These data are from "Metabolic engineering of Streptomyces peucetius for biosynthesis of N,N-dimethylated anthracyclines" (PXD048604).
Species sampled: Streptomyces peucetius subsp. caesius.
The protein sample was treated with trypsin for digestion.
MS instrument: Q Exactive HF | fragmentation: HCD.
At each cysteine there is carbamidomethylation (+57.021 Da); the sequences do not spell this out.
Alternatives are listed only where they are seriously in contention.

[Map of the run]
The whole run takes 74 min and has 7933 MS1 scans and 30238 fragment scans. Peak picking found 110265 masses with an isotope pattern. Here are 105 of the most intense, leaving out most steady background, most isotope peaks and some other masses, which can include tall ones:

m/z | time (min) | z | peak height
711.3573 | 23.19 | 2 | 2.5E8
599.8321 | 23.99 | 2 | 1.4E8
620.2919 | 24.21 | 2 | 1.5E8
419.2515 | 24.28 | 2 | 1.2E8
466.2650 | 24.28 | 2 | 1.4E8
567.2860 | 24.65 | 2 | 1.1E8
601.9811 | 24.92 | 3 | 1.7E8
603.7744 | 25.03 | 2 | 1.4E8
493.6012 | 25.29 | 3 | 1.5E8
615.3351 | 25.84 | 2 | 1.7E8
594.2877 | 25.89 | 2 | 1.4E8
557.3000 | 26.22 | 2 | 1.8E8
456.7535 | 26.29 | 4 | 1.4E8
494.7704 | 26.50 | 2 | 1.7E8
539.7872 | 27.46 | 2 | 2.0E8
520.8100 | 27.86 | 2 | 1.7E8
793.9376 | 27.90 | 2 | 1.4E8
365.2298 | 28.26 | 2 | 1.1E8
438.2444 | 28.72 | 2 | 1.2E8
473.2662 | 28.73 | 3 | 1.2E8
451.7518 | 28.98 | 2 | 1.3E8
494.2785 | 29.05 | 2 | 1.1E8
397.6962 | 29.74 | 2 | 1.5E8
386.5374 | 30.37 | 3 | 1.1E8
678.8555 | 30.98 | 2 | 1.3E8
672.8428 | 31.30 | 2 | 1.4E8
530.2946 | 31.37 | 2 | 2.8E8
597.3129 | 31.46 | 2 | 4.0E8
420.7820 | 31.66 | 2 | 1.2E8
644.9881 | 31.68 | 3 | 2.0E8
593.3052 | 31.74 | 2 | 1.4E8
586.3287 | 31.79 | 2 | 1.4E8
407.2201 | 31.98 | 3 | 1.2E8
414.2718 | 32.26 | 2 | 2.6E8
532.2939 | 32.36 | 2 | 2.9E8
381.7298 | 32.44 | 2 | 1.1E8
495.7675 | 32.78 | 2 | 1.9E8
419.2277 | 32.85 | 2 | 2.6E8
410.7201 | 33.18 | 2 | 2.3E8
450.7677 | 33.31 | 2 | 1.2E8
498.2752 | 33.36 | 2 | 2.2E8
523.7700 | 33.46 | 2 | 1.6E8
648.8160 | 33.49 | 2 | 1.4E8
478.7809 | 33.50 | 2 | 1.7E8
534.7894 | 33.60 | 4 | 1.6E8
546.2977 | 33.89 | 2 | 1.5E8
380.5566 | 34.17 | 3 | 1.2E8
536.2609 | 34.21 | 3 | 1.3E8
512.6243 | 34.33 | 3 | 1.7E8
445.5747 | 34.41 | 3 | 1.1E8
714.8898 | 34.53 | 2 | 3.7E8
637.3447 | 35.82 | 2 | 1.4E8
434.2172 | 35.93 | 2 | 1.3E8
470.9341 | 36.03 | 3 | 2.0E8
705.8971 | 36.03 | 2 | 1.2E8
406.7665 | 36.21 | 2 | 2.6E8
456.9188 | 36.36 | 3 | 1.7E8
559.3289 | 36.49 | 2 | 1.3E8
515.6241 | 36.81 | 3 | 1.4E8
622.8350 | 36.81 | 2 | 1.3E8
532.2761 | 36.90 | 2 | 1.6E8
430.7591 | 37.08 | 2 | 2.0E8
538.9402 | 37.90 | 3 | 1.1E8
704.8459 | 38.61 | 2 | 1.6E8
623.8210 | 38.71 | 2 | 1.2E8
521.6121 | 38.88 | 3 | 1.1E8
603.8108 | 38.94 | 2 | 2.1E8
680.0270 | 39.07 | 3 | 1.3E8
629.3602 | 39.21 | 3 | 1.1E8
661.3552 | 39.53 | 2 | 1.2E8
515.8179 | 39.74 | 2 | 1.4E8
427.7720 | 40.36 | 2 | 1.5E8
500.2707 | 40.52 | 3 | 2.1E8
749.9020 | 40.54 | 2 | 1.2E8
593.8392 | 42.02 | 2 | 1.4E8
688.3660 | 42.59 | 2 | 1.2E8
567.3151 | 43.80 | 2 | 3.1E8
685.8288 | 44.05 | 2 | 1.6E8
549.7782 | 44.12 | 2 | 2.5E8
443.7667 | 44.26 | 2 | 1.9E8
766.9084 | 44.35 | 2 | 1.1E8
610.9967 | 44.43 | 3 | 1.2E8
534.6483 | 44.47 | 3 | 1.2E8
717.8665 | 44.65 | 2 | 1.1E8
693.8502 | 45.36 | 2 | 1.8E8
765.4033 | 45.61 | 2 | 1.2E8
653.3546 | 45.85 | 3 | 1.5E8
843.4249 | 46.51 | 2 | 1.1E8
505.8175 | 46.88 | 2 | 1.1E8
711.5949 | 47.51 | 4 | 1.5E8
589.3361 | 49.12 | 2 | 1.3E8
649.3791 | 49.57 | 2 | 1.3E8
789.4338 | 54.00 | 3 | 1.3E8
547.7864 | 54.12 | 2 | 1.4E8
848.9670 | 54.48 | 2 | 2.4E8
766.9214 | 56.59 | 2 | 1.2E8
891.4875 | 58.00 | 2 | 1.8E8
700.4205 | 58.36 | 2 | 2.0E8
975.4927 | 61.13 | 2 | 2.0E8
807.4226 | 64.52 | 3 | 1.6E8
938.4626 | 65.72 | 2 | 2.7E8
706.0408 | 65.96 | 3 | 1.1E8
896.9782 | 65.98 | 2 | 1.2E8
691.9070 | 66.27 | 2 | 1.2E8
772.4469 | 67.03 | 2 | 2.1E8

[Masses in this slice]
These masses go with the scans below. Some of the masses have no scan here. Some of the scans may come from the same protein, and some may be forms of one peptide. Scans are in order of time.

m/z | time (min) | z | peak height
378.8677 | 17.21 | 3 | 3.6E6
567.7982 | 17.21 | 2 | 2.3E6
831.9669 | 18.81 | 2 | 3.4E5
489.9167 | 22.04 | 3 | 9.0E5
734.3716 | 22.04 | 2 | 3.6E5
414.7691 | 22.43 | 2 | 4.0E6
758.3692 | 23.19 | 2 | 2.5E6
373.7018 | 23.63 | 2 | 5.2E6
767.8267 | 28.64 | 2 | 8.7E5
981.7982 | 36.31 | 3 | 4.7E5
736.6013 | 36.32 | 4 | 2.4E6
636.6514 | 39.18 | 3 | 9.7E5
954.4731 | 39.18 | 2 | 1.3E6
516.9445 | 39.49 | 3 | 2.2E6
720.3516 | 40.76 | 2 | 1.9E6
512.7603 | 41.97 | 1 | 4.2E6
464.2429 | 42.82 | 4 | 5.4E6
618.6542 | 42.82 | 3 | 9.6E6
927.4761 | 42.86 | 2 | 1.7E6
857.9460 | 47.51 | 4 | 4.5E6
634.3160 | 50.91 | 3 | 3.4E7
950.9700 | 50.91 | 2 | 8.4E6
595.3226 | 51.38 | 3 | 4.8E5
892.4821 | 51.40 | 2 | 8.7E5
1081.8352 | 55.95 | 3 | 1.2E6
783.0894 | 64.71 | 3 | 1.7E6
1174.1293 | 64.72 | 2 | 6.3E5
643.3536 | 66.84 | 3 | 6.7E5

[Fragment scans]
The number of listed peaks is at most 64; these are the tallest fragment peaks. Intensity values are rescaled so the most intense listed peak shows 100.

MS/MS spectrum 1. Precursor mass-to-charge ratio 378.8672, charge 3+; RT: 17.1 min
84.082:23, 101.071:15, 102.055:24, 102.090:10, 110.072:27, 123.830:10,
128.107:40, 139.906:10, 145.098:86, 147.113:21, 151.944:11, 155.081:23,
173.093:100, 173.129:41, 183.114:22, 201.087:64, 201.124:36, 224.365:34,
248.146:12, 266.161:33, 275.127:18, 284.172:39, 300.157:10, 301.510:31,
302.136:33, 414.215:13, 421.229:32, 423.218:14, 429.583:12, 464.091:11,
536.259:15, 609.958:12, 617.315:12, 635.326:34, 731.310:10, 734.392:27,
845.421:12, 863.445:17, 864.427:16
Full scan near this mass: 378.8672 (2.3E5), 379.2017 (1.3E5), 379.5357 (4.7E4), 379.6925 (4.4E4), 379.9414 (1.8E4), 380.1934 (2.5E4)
Fragment annotation: 173.13: a2 | 284.17: y2 | 201.12: b2 | 635.33: y5 | 266.16: y2-18 | 302.14: int TAE | 421.23: y3 | 734.39: y6 | 110.07: Imm-H | 102.06: Imm-E | 84.08: Imm-K-17 | 183.11: b2-18 | 147.11: y1 | 863.45: y7 | 536.26: y4 | 423.22: y7-18(2+) | 617.32: y5-18 | 845.42: y7-18 | 300.16: int AEV
Assignment: VTAEVVDHHK
Reliability: 90%
Source protein: Large ribosomal subunit protein bL21 (rplU, A0ABY6I552)

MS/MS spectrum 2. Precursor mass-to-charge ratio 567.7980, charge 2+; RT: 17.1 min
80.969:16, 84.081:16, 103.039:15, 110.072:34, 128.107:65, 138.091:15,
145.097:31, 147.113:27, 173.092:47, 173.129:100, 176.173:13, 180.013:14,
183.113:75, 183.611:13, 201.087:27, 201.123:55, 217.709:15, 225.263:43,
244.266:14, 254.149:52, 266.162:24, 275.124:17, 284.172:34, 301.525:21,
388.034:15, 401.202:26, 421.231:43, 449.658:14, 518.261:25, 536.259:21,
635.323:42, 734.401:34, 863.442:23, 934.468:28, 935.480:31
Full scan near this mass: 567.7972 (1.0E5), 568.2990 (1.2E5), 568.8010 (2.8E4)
The same neutral mass as scan 1, at another charge and at about the same time. Shared peaks include scan 1's b2, y1, y2, y3, y4, y5, y6 and y7.
Fragment annotation: 173.13: a2 | 183.11: b2-18 | 201.12: b2 | 254.15: b3-18 | 173.09: int TA | 421.23: y3 | 635.32: y5 | 734.40: y6 | 110.07: Imm-H | 284.17: y2 | 145.10: int TA-28 | 934.47: y8 | 201.09: int AE | 147.11: y1 | 401.20: b4 | 518.26: y9(2+) | 266.16: y2-18 | 863.44: y7 | 536.26: y4 | 275.12: int HH | 84.08: Imm-K-17
Assignment: VTAEVVDHHK
Reliability: 99%
Source protein: Large ribosomal subunit protein bL21 (rplU, A0ABY6I552)

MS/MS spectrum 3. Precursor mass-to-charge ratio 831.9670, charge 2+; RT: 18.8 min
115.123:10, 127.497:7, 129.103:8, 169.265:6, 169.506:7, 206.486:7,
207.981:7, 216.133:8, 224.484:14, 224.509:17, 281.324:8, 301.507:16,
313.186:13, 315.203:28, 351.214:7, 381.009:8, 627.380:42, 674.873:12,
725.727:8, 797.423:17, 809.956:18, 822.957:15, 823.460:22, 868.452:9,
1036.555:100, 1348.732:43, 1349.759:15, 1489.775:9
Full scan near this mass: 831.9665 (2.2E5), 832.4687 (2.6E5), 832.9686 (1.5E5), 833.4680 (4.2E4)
Fragment annotation: -
Assignment: no peptide assigned

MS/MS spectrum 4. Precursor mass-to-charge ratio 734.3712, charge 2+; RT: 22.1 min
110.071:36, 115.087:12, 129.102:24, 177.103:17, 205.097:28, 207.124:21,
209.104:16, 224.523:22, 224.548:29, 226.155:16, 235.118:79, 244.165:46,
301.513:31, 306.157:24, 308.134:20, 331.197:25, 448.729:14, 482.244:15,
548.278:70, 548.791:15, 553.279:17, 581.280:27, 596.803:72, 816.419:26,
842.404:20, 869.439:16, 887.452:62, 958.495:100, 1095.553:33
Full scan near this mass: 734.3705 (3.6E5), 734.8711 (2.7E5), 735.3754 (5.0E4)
Fragment annotation: 958.50: y11 | 235.12: int PH | 596.80: y13(2+) | 548.28: y12(2+) | 887.45: y10 | 244.17: y2 | 110.07: Imm-H | 1095.55: y12 | 205.10: b2 | 581.28: b6 | 816.42: y9 | 331.20: y3 | 129.10: y1-18 | 306.16: int APH | 207.12: int PH-28 | 177.10: a2 | 209.10: int HA | 869.44: y10-18 | 226.16: y2-18
Assignment: GFAPHAATGAGAQSPK
Reliability: 99%

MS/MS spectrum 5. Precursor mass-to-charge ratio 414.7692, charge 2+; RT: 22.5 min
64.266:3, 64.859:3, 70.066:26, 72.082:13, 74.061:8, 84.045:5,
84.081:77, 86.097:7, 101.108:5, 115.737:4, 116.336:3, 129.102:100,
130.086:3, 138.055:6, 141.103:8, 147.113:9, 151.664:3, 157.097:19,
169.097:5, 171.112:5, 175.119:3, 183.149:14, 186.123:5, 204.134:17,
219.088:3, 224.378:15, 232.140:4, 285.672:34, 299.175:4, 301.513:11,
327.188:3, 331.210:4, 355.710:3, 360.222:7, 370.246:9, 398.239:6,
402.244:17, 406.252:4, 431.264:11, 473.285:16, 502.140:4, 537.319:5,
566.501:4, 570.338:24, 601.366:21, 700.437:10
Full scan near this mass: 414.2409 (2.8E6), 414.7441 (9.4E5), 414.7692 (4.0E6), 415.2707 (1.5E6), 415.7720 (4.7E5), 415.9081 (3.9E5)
Fragment annotation: 129.10: y1-18 | 84.08: Imm-K-17 | 601.37: y7 | 204.13: y2 | 72.08: Imm-V | 431.26: y5 | 700.44: y8 | 147.11: y1 | 360.22: y4 | 86.10: Imm-L/I | 101.11: a1 | 186.12: y2-18 | 406.25: parent-17(2+) | 130.09: y1-17
Assignment: KVGIAGVGK
Reliability: 99%
Probably mixed in: GVTPAAVGR [z=2] - 157.10: b2 | 175.12: y1 | 232.14: y2 | 331.21: y3 | 402.24: y4 | 473.29: y5 | 570.34: y6

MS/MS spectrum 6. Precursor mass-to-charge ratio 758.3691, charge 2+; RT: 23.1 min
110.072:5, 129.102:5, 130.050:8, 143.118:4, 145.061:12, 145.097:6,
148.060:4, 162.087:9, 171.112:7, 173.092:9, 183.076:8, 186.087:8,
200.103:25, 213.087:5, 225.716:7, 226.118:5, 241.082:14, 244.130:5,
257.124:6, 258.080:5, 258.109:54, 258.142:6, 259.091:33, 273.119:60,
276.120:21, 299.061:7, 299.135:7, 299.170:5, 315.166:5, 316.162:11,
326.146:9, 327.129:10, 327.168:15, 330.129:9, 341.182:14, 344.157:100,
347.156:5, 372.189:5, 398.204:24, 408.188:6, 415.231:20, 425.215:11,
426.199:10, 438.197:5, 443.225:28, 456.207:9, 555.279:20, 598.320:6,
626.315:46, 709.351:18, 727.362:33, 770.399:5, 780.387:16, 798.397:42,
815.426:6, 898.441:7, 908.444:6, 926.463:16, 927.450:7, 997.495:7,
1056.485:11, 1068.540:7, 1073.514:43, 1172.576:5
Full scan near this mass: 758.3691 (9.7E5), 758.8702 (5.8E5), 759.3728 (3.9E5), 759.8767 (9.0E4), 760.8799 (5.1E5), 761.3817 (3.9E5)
Fragment annotation: 344.16: b4 | 273.12: b3 | 258.11: y2-18 | 626.32: int PDKDVA | 1073.51: y10 | 259.09: y2-17 | 443.23: b5 | 200.10: int QA | 276.12: y2 | 555.28: int PDKDV | 415.23: a5 | 341.18: int PDK | 145.06: b2 | 425.22: b5-18 | 1056.49: y10-17 | 316.16: a4 | 426.20: b5-17 | 327.13: b4-17 | 326.15: b4-18 | 456.21: int PDKD | 173.09: int AT | 330.13: y3-17 | 186.09: int GQ | 130.05: y1-18 | 1068.54: b11 | 997.50: b10 | 171.11: int AV | 145.10: int AT-28 | 257.12: int GQA | 299.17: int QAV | 244.13: int DK | 372.19: int ATAQ | 1172.58: y11 | 347.16: y3 | 213.09: int PD | 143.12: int AV-28 | 148.06: y1
Assignment: SGQAVPDKDVATAQE
Reliability: 99%
Source protein: Mycothiol system anti-sigma-R factor (rsrA, A0ABY6IBC2)

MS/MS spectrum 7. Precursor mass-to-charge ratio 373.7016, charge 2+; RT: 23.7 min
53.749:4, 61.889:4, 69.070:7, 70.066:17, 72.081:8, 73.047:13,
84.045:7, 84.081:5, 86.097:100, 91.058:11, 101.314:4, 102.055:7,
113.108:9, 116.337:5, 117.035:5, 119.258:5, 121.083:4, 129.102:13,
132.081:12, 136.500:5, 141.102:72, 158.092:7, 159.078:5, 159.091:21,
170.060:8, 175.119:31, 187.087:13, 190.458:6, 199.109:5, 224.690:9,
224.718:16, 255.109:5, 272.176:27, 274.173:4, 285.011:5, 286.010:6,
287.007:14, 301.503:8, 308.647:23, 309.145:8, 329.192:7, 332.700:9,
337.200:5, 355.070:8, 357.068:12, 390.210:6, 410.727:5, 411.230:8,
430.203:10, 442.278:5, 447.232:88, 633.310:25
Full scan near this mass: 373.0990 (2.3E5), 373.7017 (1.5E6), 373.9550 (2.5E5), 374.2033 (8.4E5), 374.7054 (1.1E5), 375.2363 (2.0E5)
Fragment annotation: 86.10: Imm-L/I | 447.23: y5 | 175.12: y1 | 272.18: a2 | 633.31: y6 | 308.65: y6-17(2+) | 159.09: Imm-W | 430.20: y5-17 | 158.09: y1-17 | 329.19: a3 | 390.21: y4 | 159.08: int SA
Assignment: IWGGSAR
Reliability: 80%
Other possibilities: something else, 20%

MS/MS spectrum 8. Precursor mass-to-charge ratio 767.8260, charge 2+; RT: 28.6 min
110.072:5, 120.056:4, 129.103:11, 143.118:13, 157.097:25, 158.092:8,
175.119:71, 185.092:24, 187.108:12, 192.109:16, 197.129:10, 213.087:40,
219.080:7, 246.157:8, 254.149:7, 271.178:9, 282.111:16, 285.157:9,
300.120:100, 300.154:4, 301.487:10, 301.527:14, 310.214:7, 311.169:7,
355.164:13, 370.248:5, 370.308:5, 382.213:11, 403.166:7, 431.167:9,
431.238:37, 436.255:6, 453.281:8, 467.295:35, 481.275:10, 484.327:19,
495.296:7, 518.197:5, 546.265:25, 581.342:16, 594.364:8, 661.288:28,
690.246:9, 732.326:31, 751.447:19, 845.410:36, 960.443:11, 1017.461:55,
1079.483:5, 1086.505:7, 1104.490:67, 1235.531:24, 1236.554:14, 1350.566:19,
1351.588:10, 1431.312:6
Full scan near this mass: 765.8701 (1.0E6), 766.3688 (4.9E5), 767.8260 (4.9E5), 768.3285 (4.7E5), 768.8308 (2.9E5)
Fragment annotation: 300.12: b3 | 175.12: y1 | 1104.49: y12 | 1017.46: y11 | 213.09: int PD | 431.24: y5 | 845.41: y9 | 732.33: y8 | 661.29: y7 | 546.27: y6 | 157.10: a2 | 1235.53: y13 | 185.09: b2 | 1350.57: y14 | 282.11: b3-18 | 960.44: y10 | 690.25: b7 | 431.17: b4 | 246.16: y2 | 158.09: y1-17 | 403.17: a4 | 219.08: int MS | 518.20: b5 | 300.15: int DLA
Assignment: SPDMSGDLADDGGAAR
Reliability: 99%

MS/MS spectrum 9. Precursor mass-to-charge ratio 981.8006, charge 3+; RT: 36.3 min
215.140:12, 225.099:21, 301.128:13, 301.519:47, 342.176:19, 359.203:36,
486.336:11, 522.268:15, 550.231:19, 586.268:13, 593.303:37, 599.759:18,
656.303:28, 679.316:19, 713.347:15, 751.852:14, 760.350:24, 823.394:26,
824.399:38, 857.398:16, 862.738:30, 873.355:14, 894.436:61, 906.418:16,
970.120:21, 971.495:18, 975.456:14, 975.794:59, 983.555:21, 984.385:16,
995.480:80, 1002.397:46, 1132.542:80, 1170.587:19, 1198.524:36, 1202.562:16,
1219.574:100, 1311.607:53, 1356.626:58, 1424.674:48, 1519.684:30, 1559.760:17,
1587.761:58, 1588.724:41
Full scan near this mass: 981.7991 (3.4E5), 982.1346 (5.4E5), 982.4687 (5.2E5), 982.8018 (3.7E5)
Fragment annotation: 1219.57: y11 | 1132.54: y10 | 995.48: y9 | 894.44: y8 | 975.79: parent-18(3+) | 1587.76: b13 | 1356.63: y12 | 1311.61: b11 | 1424.67: b12 | 1002.40: b8 | 593.30: y5 | 1198.52: b10 | 359.20: y3 | 1519.68: y13 | 656.30: b11(2+) | 823.39: y7 | 760.35: y13(2+) | 225.10: int HS | 342.18: y3-17 | 550.23: b9(2+) | 971.50: y17(2+) | 599.76: b10(2+) | 1559.76: a13 | 984.39: b8-18 | 1202.56: y11-17 | 906.42: b15(2+) | 522.27: y4 | 873.36: b7 | 301.13: int YH | 215.14: a2
Assignment: ELDDRDEEPVIIYHSHTATEAYPSR
Reliability: 99%
Source protein: M67 family metallopeptidase (OGH68_13205, A0ABY6I5S4)

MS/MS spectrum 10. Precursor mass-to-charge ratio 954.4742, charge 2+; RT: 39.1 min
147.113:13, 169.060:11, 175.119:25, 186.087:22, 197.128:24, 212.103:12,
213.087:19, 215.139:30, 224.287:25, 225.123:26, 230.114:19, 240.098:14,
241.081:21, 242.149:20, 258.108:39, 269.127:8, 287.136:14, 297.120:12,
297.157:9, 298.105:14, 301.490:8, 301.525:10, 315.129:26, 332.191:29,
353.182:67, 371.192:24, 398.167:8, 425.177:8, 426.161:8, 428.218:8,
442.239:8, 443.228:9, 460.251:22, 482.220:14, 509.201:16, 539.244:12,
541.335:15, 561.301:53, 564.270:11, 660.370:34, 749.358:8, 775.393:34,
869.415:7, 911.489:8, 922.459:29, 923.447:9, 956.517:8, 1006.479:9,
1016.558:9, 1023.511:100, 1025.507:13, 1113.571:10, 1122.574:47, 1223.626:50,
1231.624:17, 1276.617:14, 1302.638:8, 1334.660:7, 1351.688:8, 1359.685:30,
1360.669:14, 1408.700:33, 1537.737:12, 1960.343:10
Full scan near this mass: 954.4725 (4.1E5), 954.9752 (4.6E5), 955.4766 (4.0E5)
Fragment annotation: 1023.51: y9 | 353.18: b3-18 | 561.30: y5 | 1223.63: y11 | 1122.57: y10 | 258.11: int QE | 660.37: y6 | 775.39: y7 | 1408.70: y13 | 215.14: a2 | 332.19: y3 | 922.46: y8 | 225.12: b2-18 | 315.13: int QEG | 371.19: b3 | 186.09: int GQ | 460.25: y4 | 242.15: int LQ | 230.11: int QT | 482.22: b4-18 | 287.14: int GQT | 240.10: int QE-18 | 147.11: y1 | 539.24: b5-18 | 1537.74: y14 | 212.10: int QT-18 | 297.12: int QEG-18 | 1006.48: y9-17 | 443.23: y4-17 | 442.24: y4-18 | 1351.69: y12 | 1334.66: y12-17
Assignment: ELQEGQTVTFDVTQGQK
Reliability: 85%
Other possibilities: EQLEGQTVTFDVTQGQK, 10%
Two adjacent residues could be the other way round.

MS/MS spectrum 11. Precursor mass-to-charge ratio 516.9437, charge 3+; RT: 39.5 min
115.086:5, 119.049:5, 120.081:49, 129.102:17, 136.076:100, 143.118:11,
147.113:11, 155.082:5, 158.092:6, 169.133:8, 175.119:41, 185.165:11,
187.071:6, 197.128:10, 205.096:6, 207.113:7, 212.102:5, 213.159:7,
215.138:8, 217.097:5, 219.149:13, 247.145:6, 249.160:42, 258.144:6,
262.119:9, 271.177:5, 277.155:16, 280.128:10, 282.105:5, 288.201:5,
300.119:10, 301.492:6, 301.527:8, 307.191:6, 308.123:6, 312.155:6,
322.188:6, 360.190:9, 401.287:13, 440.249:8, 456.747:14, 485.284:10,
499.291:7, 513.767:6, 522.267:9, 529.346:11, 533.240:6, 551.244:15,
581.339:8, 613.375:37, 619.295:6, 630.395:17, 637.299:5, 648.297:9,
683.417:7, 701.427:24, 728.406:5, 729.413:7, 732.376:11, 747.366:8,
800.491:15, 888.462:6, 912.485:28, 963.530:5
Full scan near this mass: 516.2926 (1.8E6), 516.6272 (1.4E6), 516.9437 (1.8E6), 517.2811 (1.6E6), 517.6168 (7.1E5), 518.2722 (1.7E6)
Fragment annotation: 136.08: Imm-Y | 120.08: Imm-F | 249.16: a2 | 613.38: y5 | 912.49: y8 | 129.10: y1-18 | 277.16: b2 | 456.75: y8(2+) | 219.15: int VF-28 | 185.17: int LV-28 | 147.11: y1 | 300.12: int PSD | 262.12: int FN | 213.16: int LV | 499.29: y4-17 | 247.15: int VF | 307.19: y5(2+) | 513.77: y9(2+) | 728.41: y6 | 282.11: int PSD-18 | 212.10: int NP
Assignment: YLVFNPSDPNVRK
Reliability: 85%
Other possibilities: something else, 15%

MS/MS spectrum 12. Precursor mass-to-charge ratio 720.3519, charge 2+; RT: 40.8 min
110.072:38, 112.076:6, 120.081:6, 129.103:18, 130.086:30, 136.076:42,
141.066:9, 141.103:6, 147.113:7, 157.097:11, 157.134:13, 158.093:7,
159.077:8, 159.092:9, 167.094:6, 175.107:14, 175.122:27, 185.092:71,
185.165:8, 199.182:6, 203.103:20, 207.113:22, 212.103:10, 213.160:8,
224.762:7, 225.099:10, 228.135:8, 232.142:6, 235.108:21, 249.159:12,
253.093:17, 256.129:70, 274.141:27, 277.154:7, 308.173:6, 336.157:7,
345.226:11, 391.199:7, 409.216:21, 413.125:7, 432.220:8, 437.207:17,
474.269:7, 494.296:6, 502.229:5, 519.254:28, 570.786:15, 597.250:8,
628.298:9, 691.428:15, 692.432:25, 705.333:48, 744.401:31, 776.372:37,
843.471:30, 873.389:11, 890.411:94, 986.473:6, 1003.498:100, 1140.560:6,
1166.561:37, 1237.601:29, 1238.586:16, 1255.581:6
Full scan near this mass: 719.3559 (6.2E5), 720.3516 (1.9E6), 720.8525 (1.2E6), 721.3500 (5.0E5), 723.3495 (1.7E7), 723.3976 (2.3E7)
Fragment annotation: 1003.50: y8 | 890.41: y7 | 185.09: b2-18 | 256.13: b3-18 | 705.33: y5 | 136.08: Imm-Y | 1166.56: y9 | 776.37: y6 | 1237.60: y10 | 519.25: y4 | 175.12: y1 | 274.14: b3 | 207.11: int AY-28 | 235.11: int AY | 203.10: b2 | 437.21: b4 | 175.11: a2 | 249.16: int YL-28 | 873.39: y7-17 | 159.09: Imm-W | 432.22: y3 | 228.14: int LN | 158.09: y1-17 | 336.16: int TAY | 391.20: int YLN | 277.15: int YL | 986.47: y8-17 | 502.23: y4-17
Assignment: TTAYLNAWSQER
Reliability: 99%

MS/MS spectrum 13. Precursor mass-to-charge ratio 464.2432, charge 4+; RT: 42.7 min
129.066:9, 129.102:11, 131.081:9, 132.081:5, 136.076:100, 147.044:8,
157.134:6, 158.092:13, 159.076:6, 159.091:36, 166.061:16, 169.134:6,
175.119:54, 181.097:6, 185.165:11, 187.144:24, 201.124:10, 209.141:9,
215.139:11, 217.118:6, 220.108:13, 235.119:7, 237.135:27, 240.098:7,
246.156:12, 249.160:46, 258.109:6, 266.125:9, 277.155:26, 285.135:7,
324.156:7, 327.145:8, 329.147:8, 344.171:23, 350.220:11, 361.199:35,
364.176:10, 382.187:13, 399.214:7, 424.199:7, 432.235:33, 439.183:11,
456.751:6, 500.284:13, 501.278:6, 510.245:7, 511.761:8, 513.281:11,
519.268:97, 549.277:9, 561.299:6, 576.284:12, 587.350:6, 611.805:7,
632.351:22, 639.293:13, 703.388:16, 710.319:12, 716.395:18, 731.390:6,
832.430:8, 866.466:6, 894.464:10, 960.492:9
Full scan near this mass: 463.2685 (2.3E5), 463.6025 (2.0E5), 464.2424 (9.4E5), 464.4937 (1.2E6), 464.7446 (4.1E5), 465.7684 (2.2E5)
Fragment annotation: 136.08: Imm-Y | 519.27: y4 | 175.12: y1 | 249.16: a2 | 159.09: Imm-W | 361.20: y2 | 432.24: y3 | 237.14: int VH | 277.16: b2 | 344.17: y2-17 | 632.35: y5 | 703.39: y6 | 639.29: int PFHQE | 158.09: y1-17 | 382.19: int HPF | 576.28: b9(2+) | 513.28: b4 | 350.22: int LVH | 201.12: int IS | 894.46: b7 | 960.49: y8 | 266.13: int HQ | 131.08: int SA-28 | 549.28: y9(2+) | 209.14: int VH-28 | 832.43: y7 | 329.15: int QEA | 511.76: b8(2+) | 235.12: int HP | 611.81: b10(2+) | 285.14: int FH | 240.10: int QE-18 | 510.25: int PFHQ | 866.47: a7 | 258.11: int QE | 159.08: int SA
Assignment: YLVHPFHQEAISAWR
Reliability: 99%

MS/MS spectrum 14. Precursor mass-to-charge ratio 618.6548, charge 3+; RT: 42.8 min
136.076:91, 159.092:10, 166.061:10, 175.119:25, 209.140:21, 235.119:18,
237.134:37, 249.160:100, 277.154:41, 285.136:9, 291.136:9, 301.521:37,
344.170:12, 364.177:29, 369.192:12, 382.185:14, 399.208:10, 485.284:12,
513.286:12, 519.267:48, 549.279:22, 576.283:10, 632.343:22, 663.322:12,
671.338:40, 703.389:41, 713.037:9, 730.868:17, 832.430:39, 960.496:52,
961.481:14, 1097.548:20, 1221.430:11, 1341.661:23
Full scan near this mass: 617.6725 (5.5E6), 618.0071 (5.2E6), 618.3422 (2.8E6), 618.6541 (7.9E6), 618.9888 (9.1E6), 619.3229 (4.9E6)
The same neutral mass as scan 13, at another charge and at about the same time. Shared peaks include scan 13's b9(2+), y1, y4, y5, y6, y7, y8 and y9(2+).
Fragment annotation: 249.16: a2 | 136.08: Imm-Y | 960.50: y8 | 519.27: y4 | 703.39: y6 | 277.15: b2 | 671.34: y11(2+) | 832.43: y7 | 237.13: int VH | 175.12: y1 | 1341.66: y11 | 632.34: y5 | 549.28: y9(2+) | 209.14: int VH-28 | 1097.55: y9 | 235.12: int HP | 730.87: y12-18(2+) | 382.19: int HPF | 485.28: a4 | 513.29: b4 | 344.17: y2-17 | 576.28: b9(2+) | 159.09: Imm-W | 285.14: int FH
Assignment: YLVHPFHQEAISAWR
Reliability: 99%

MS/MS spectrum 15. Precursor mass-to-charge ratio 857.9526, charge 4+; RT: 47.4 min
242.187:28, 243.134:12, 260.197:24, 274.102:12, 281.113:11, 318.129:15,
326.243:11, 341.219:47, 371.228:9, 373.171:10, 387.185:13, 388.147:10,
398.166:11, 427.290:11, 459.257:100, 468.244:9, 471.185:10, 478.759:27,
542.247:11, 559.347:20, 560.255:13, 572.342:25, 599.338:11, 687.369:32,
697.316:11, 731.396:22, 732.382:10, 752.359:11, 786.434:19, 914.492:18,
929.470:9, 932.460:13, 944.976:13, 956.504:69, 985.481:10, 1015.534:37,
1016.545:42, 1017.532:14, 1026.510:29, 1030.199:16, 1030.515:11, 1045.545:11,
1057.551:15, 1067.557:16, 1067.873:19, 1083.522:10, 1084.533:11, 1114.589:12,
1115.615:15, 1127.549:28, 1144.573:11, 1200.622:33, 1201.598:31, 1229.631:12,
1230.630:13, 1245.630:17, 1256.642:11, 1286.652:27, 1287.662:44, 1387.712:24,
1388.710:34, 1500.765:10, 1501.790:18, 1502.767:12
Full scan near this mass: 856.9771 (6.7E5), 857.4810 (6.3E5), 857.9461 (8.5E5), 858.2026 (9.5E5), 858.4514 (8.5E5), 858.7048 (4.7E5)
Fragment annotation: -
Assignment: no confident match

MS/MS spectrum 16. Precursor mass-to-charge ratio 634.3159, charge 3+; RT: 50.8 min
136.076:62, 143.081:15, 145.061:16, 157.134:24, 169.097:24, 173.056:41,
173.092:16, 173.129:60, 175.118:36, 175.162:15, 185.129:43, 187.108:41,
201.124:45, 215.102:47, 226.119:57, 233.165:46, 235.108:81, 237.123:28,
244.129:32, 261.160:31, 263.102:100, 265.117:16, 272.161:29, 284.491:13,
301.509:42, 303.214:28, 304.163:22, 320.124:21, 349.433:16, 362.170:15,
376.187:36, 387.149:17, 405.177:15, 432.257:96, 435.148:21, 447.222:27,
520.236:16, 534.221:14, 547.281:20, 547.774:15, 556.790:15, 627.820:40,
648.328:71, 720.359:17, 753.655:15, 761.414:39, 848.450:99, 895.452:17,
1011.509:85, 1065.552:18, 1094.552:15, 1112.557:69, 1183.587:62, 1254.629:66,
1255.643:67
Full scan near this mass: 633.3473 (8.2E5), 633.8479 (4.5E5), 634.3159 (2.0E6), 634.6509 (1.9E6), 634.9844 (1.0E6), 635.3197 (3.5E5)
Fragment annotation: 263.10: int DF | 848.45: y7 | 432.26: y3 | 1011.51: y8 | 235.11: int DF-28 | 648.33: y5 | 1112.56: y9 | 1255.64: y11+i | 1254.63: y11 | 1183.59: y10 | 136.08: Imm-Y | 173.13: int SI-28 | 215.10: int DV | 233.17: int FI-28 | 201.12: int SI | 185.13: int IA | 187.11: int DV-28 | 173.06: b2 | 627.82: y11(2+) | 761.41: y6 | 376.19: int DFI | 244.13: a3 | 261.16: int FI | 237.12: int TY-28 | 303.21: y2 | 447.22: int DFIA | 157.13: int IA-28 | 547.28: y4 | 387.15: b4 | 145.06: a2 | 265.12: int TY | 173.09: int AT | 1094.55: y9-18 | 547.77: y9-18(2+) | 556.79: y9(2+) | 362.17: int VDF | 143.08: int AA | 534.22: b5
Assignment: GDVDFIAATYSITDERK
Reliability: 99%

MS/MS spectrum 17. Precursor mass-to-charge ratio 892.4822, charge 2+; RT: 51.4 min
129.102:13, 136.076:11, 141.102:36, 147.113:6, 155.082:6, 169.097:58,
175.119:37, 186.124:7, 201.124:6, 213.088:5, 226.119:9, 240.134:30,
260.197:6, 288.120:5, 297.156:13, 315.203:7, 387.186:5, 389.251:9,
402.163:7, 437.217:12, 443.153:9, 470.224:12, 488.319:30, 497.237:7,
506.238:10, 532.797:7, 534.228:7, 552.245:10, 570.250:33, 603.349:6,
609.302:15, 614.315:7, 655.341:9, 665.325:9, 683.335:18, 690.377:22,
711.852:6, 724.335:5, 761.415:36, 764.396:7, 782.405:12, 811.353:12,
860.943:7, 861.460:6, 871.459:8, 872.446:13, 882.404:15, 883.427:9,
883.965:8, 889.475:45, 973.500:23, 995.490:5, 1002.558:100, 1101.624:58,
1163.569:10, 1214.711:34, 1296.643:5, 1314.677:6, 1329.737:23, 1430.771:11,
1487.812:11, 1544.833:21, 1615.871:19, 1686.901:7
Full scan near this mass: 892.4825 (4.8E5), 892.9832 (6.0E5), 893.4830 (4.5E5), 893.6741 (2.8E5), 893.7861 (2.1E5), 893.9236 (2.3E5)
Fragment annotation: 1002.56: y9 | 169.10: b2 | 1101.62: y10 | 889.48: y8 | 175.12: y1 | 761.42: y7 | 141.10: a2 | 1214.71: y11 | 570.25: b7 | 488.32: y4 | 240.13: b3 | 1329.74: y12 | 690.38: y6 | 1544.83: y15 | 1615.87: y16 | 683.34: b8 | 872.45: y8-17 | 297.16: b4 | 437.22: b6-18 | 782.41: b9 | 1487.81: y14 | 552.25: b7-18 | 389.25: y3 | 655.34: a8 | 665.33: b8-18 | 871.46: y8-18 | 883.97: parent-17(2+) | 1686.90: y17 | 402.16: int QASD | 764.40: b9-18 | 603.35: y5 | 201.12: int VT | 387.19: int GTDL | 1296.64: b14
Assignment: PAAGGTDLVLQASDVTLR
Reliability: 99%

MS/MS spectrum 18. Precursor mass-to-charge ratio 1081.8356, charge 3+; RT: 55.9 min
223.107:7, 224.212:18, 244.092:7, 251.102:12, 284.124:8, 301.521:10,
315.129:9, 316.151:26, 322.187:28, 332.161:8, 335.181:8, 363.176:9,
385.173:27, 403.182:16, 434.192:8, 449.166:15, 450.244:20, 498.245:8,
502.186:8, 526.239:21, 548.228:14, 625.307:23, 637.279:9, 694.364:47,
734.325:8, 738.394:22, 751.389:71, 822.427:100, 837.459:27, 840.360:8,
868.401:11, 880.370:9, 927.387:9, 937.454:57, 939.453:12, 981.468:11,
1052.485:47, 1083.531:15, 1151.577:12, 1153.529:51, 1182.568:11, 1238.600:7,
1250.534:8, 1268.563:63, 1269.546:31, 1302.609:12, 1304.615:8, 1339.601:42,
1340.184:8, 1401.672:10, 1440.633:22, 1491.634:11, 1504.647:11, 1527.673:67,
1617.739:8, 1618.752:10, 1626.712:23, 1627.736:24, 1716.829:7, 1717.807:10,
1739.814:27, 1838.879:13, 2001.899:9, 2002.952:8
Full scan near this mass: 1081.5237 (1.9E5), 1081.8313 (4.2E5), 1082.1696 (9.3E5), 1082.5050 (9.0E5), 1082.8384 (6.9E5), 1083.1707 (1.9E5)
Fragment annotation: 822.43: y7 | 751.39: y6 | 1527.67: y14 | 1268.56: y11 | 937.45: y8 | 1153.53: y10 | 694.36: y5 | 1052.49: y9 | 1339.60: y12 | 322.19: y2 | 385.17: b4-18 | 1739.81: y16 | 316.15: b3 | 1626.71: y15 | 625.31: int PGAHYV | 1440.63: y13 | 526.24: int PGAHY | 450.24: y3 | 403.18: b4 | 548.23: b5-18 | 1838.88: y17 | 251.10: int SY | 1182.57: y22(2+) | 1504.65: b14 | 1618.75: b15+i | 363.18: int PGAH | 637.28: b6 | 315.13: int ANE | 880.37: b8 | 1250.53: y11-18 | 284.12: int EPG | 1617.74: b15 | 223.11: int SY-28 | 244.09: int NE | 1716.83: b16
Assignment: TDVSYANEPGAHYVLVSTADTDDAGPFQFR
Reliability: 99%
Source protein: M67 family metallopeptidase (OGH68_13205, A0ABY6I5S4)

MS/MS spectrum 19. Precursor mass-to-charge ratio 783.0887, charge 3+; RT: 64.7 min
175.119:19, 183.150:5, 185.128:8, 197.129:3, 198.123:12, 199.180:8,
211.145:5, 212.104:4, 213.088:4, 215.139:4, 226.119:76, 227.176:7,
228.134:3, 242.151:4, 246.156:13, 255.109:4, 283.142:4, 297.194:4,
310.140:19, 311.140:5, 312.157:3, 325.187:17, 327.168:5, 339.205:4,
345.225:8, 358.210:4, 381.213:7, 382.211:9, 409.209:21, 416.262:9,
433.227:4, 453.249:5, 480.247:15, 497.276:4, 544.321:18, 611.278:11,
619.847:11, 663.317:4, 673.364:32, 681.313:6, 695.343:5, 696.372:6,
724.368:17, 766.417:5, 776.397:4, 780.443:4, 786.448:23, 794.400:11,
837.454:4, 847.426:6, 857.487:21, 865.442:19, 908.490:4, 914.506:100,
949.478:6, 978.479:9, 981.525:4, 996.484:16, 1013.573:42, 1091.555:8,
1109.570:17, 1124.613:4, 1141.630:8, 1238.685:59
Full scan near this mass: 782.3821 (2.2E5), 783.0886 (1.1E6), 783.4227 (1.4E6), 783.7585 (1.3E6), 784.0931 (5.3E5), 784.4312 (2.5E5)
Fragment annotation: 914.51: y9 | 226.12: int PQ | 1238.69: y12 | 1013.57: y10 | 673.36: y6 | 786.45: y7 | 857.49: y8 | 409.21: int PPDV | 865.44: b10 | 175.12: y1 | 310.14: int PPD | 544.32: y5 | 1109.57: b12 | 325.19: int PQV | 996.48: b11 | 480.25: int PPDVA | 246.16: y2 | 198.12: int PQ-28 | 794.40: b9 | 619.85: y12(2+) | 382.21: int PQVG | 416.26: y4 | 978.48: b11-18 | 1091.56: b12-18 | 1141.63: y11 | 345.23: y3 | 185.13: b2 | 847.43: b10-18 | 183.15: int LP-28 | 453.25: int PQVGA | 695.34: b8 | 211.15: int LP | 339.21: int LPQ | 213.09: int PD | 776.40: b9-18 | 242.15: b3 | 981.53: y19(2+) | 1124.61: y11-17 | 312.16: int PDV | 228.13: int QV
Assignment: IAGGSPPDVAMLPQVGAIEQAVAR
Reliability: 99%

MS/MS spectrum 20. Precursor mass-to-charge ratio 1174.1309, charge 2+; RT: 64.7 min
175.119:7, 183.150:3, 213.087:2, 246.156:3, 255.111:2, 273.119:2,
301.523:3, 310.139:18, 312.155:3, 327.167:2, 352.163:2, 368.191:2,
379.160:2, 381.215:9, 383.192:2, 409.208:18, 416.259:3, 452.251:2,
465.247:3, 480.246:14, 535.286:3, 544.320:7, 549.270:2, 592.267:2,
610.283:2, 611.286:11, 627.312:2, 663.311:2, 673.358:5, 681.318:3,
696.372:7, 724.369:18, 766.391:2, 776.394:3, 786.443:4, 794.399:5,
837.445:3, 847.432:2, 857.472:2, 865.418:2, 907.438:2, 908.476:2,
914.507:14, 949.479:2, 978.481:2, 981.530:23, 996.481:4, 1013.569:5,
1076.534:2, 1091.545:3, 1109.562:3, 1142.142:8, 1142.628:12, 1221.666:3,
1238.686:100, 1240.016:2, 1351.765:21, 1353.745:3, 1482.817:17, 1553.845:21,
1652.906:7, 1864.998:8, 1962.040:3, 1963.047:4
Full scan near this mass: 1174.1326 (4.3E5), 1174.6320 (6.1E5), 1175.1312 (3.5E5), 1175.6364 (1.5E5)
Same neutral mass as scan 19, in a different charge state and at about the same time. The peaks in common include scan 19's y5, y6, y7, y8, y9, y10, y12 and y19(2+).
Fragment annotation: 1238.69: y12 | 981.53: y19(2+) | 1351.77: y13 | 1553.85: y15 | 310.14: int PPD | 409.21: int PPDV | 1482.82: y14 | 914.51: y9 | 480.25: int PPDVA | 611.29: int PPDVAM | 1865.00: y18 | 1652.91: y16 | 175.12: y1 | 544.32: y5 | 794.40: b9 | 673.36: y6 | 1013.57: y10 | 1963.05: y19+i | 786.44: y7 | 996.48: b11 | 246.16: y2 | 1962.04: y19 | 1221.67: y12-17 | 1109.56: b12 | 776.39: b9-18 | 312.16: int PDV | 1091.55: b12-18 | 465.25: b6-18 | 416.26: y4 | 213.09: int PD | 847.43: b10-18 | 978.48: b11-18 | 857.47: y8 | 368.19: b5-18 | 383.19: int PDVA | 627.31: int PDVAML | 273.12: int AGGS
Assignment: IAGGSPPDVAMLPQVGAIEQAVAR
Reliability: 99%

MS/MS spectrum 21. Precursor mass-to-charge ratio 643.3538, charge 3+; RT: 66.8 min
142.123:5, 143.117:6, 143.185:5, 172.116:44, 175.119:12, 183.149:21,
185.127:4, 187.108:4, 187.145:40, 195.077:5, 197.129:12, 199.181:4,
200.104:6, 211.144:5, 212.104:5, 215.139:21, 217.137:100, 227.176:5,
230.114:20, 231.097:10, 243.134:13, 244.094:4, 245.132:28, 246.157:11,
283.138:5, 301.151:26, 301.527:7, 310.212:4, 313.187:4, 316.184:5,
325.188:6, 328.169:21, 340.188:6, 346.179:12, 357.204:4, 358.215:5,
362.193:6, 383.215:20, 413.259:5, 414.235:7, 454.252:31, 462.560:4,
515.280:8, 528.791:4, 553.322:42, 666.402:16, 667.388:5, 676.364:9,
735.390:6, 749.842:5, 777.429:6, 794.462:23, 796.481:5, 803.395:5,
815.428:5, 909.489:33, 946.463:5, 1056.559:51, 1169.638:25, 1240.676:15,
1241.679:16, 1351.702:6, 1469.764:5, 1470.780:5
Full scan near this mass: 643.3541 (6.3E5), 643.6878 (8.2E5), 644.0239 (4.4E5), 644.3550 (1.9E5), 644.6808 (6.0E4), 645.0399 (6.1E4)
Fragment annotation: 217.14: a2 | 1056.56: y9 | 553.32: y5 | 187.15: int LT-28 | 909.49: y8 | 454.25: y4 | 245.13: b2 | 301.15: int TQA | 1169.64: y10 | 794.46: y7 | 215.14: int LT | 328.17: b3-18 | 230.11: int TQ | 383.22: y3 | 666.40: y6 | 1241.68: y11+i | 1240.68: y11 | 197.13: int LT-18 | 175.12: y1 | 346.18: b3 | 246.16: y2 | 676.36: y12-17(2+) | 414.24: int ITQA | 325.19: y6-17(2+) | 777.43: y7-17 | 1351.70: y12-17 | 735.39: y13(2+) | 200.10: int QA | 283.14: int TQA-18 | 1469.76: y13 | 212.10: int TQ-18 | 316.18: int TIT | 244.09: int DQ | 528.79: y9(2+) | 313.19: int QAL | 185.13: int AL
Assignment: MLTITQALFDQIVAHAR
Reliability: 99%
Source protein: M67 family metallopeptidase (OGH68_13205, A0ABY6I5S4)

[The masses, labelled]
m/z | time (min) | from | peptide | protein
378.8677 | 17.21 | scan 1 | VTAEVVDHHK | rplU
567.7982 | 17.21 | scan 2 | VTAEVVDHHK | rplU
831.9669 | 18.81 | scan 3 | no label | -
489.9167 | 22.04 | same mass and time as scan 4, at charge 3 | GFAPHAATGAGAQSPK | -
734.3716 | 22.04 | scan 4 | GFAPHAATGAGAQSPK | -
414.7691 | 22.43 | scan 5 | KVGIAGVGK | -
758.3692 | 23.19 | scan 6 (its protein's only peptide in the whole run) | SGQAVPDKDVATAQE | rsrA (rests on one peptide)
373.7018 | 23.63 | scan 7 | IWGGSAR (uncertain) | -
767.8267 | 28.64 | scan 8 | SPDMSGDLADDGGAAR | -
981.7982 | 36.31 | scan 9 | ELDDRDEEPVIIYHSHTATEAYPSR | M67 family metallopeptidase (A0ABY6I5S4)
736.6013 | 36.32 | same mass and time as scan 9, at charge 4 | ELDDRDEEPVIIYHSHTATEAYPSR | M67 family metallopeptidase (A0ABY6I5S4)
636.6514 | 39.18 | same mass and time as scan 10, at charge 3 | ELQEGQTVTFDVTQGQK | -
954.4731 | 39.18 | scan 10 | ELQEGQTVTFDVTQGQK | -
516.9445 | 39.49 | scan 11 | YLVFNPSDPNVRK | -
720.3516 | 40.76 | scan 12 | TTAYLNAWSQER | -
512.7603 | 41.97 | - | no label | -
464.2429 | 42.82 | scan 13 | YLVHPFHQEAISAWR | -
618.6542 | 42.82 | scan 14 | YLVHPFHQEAISAWR | -
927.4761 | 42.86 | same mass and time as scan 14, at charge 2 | YLVHPFHQEAISAWR | -
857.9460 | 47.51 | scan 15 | no label | -
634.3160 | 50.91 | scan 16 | GDVDFIAATYSITDERK | -
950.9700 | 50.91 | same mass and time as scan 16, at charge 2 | GDVDFIAATYSITDERK | -
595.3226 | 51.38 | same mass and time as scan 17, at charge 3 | PAAGGTDLVLQASDVTLR | -
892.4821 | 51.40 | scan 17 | PAAGGTDLVLQASDVTLR | -
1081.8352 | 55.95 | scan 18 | TDVSYANEPGAHYVLVSTADTDDAGPFQFR | M67 family metallopeptidase (A0ABY6I5S4)
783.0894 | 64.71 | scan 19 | IAGGSPPDVAMLPQVGAIEQAVAR | -
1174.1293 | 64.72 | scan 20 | IAGGSPPDVAMLPQVGAIEQAVAR | -
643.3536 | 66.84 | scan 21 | MLTITQALFDQIVAHAR | M67 family metallopeptidase (A0ABY6I5S4)

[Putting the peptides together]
- Scans 9, 18 and 21: 3 peptides of M67 family metallopeptidase (OGH68_13205, A0ABY6I5S4). These scans cover residues 1-17 and 66-120 of its 140 residues.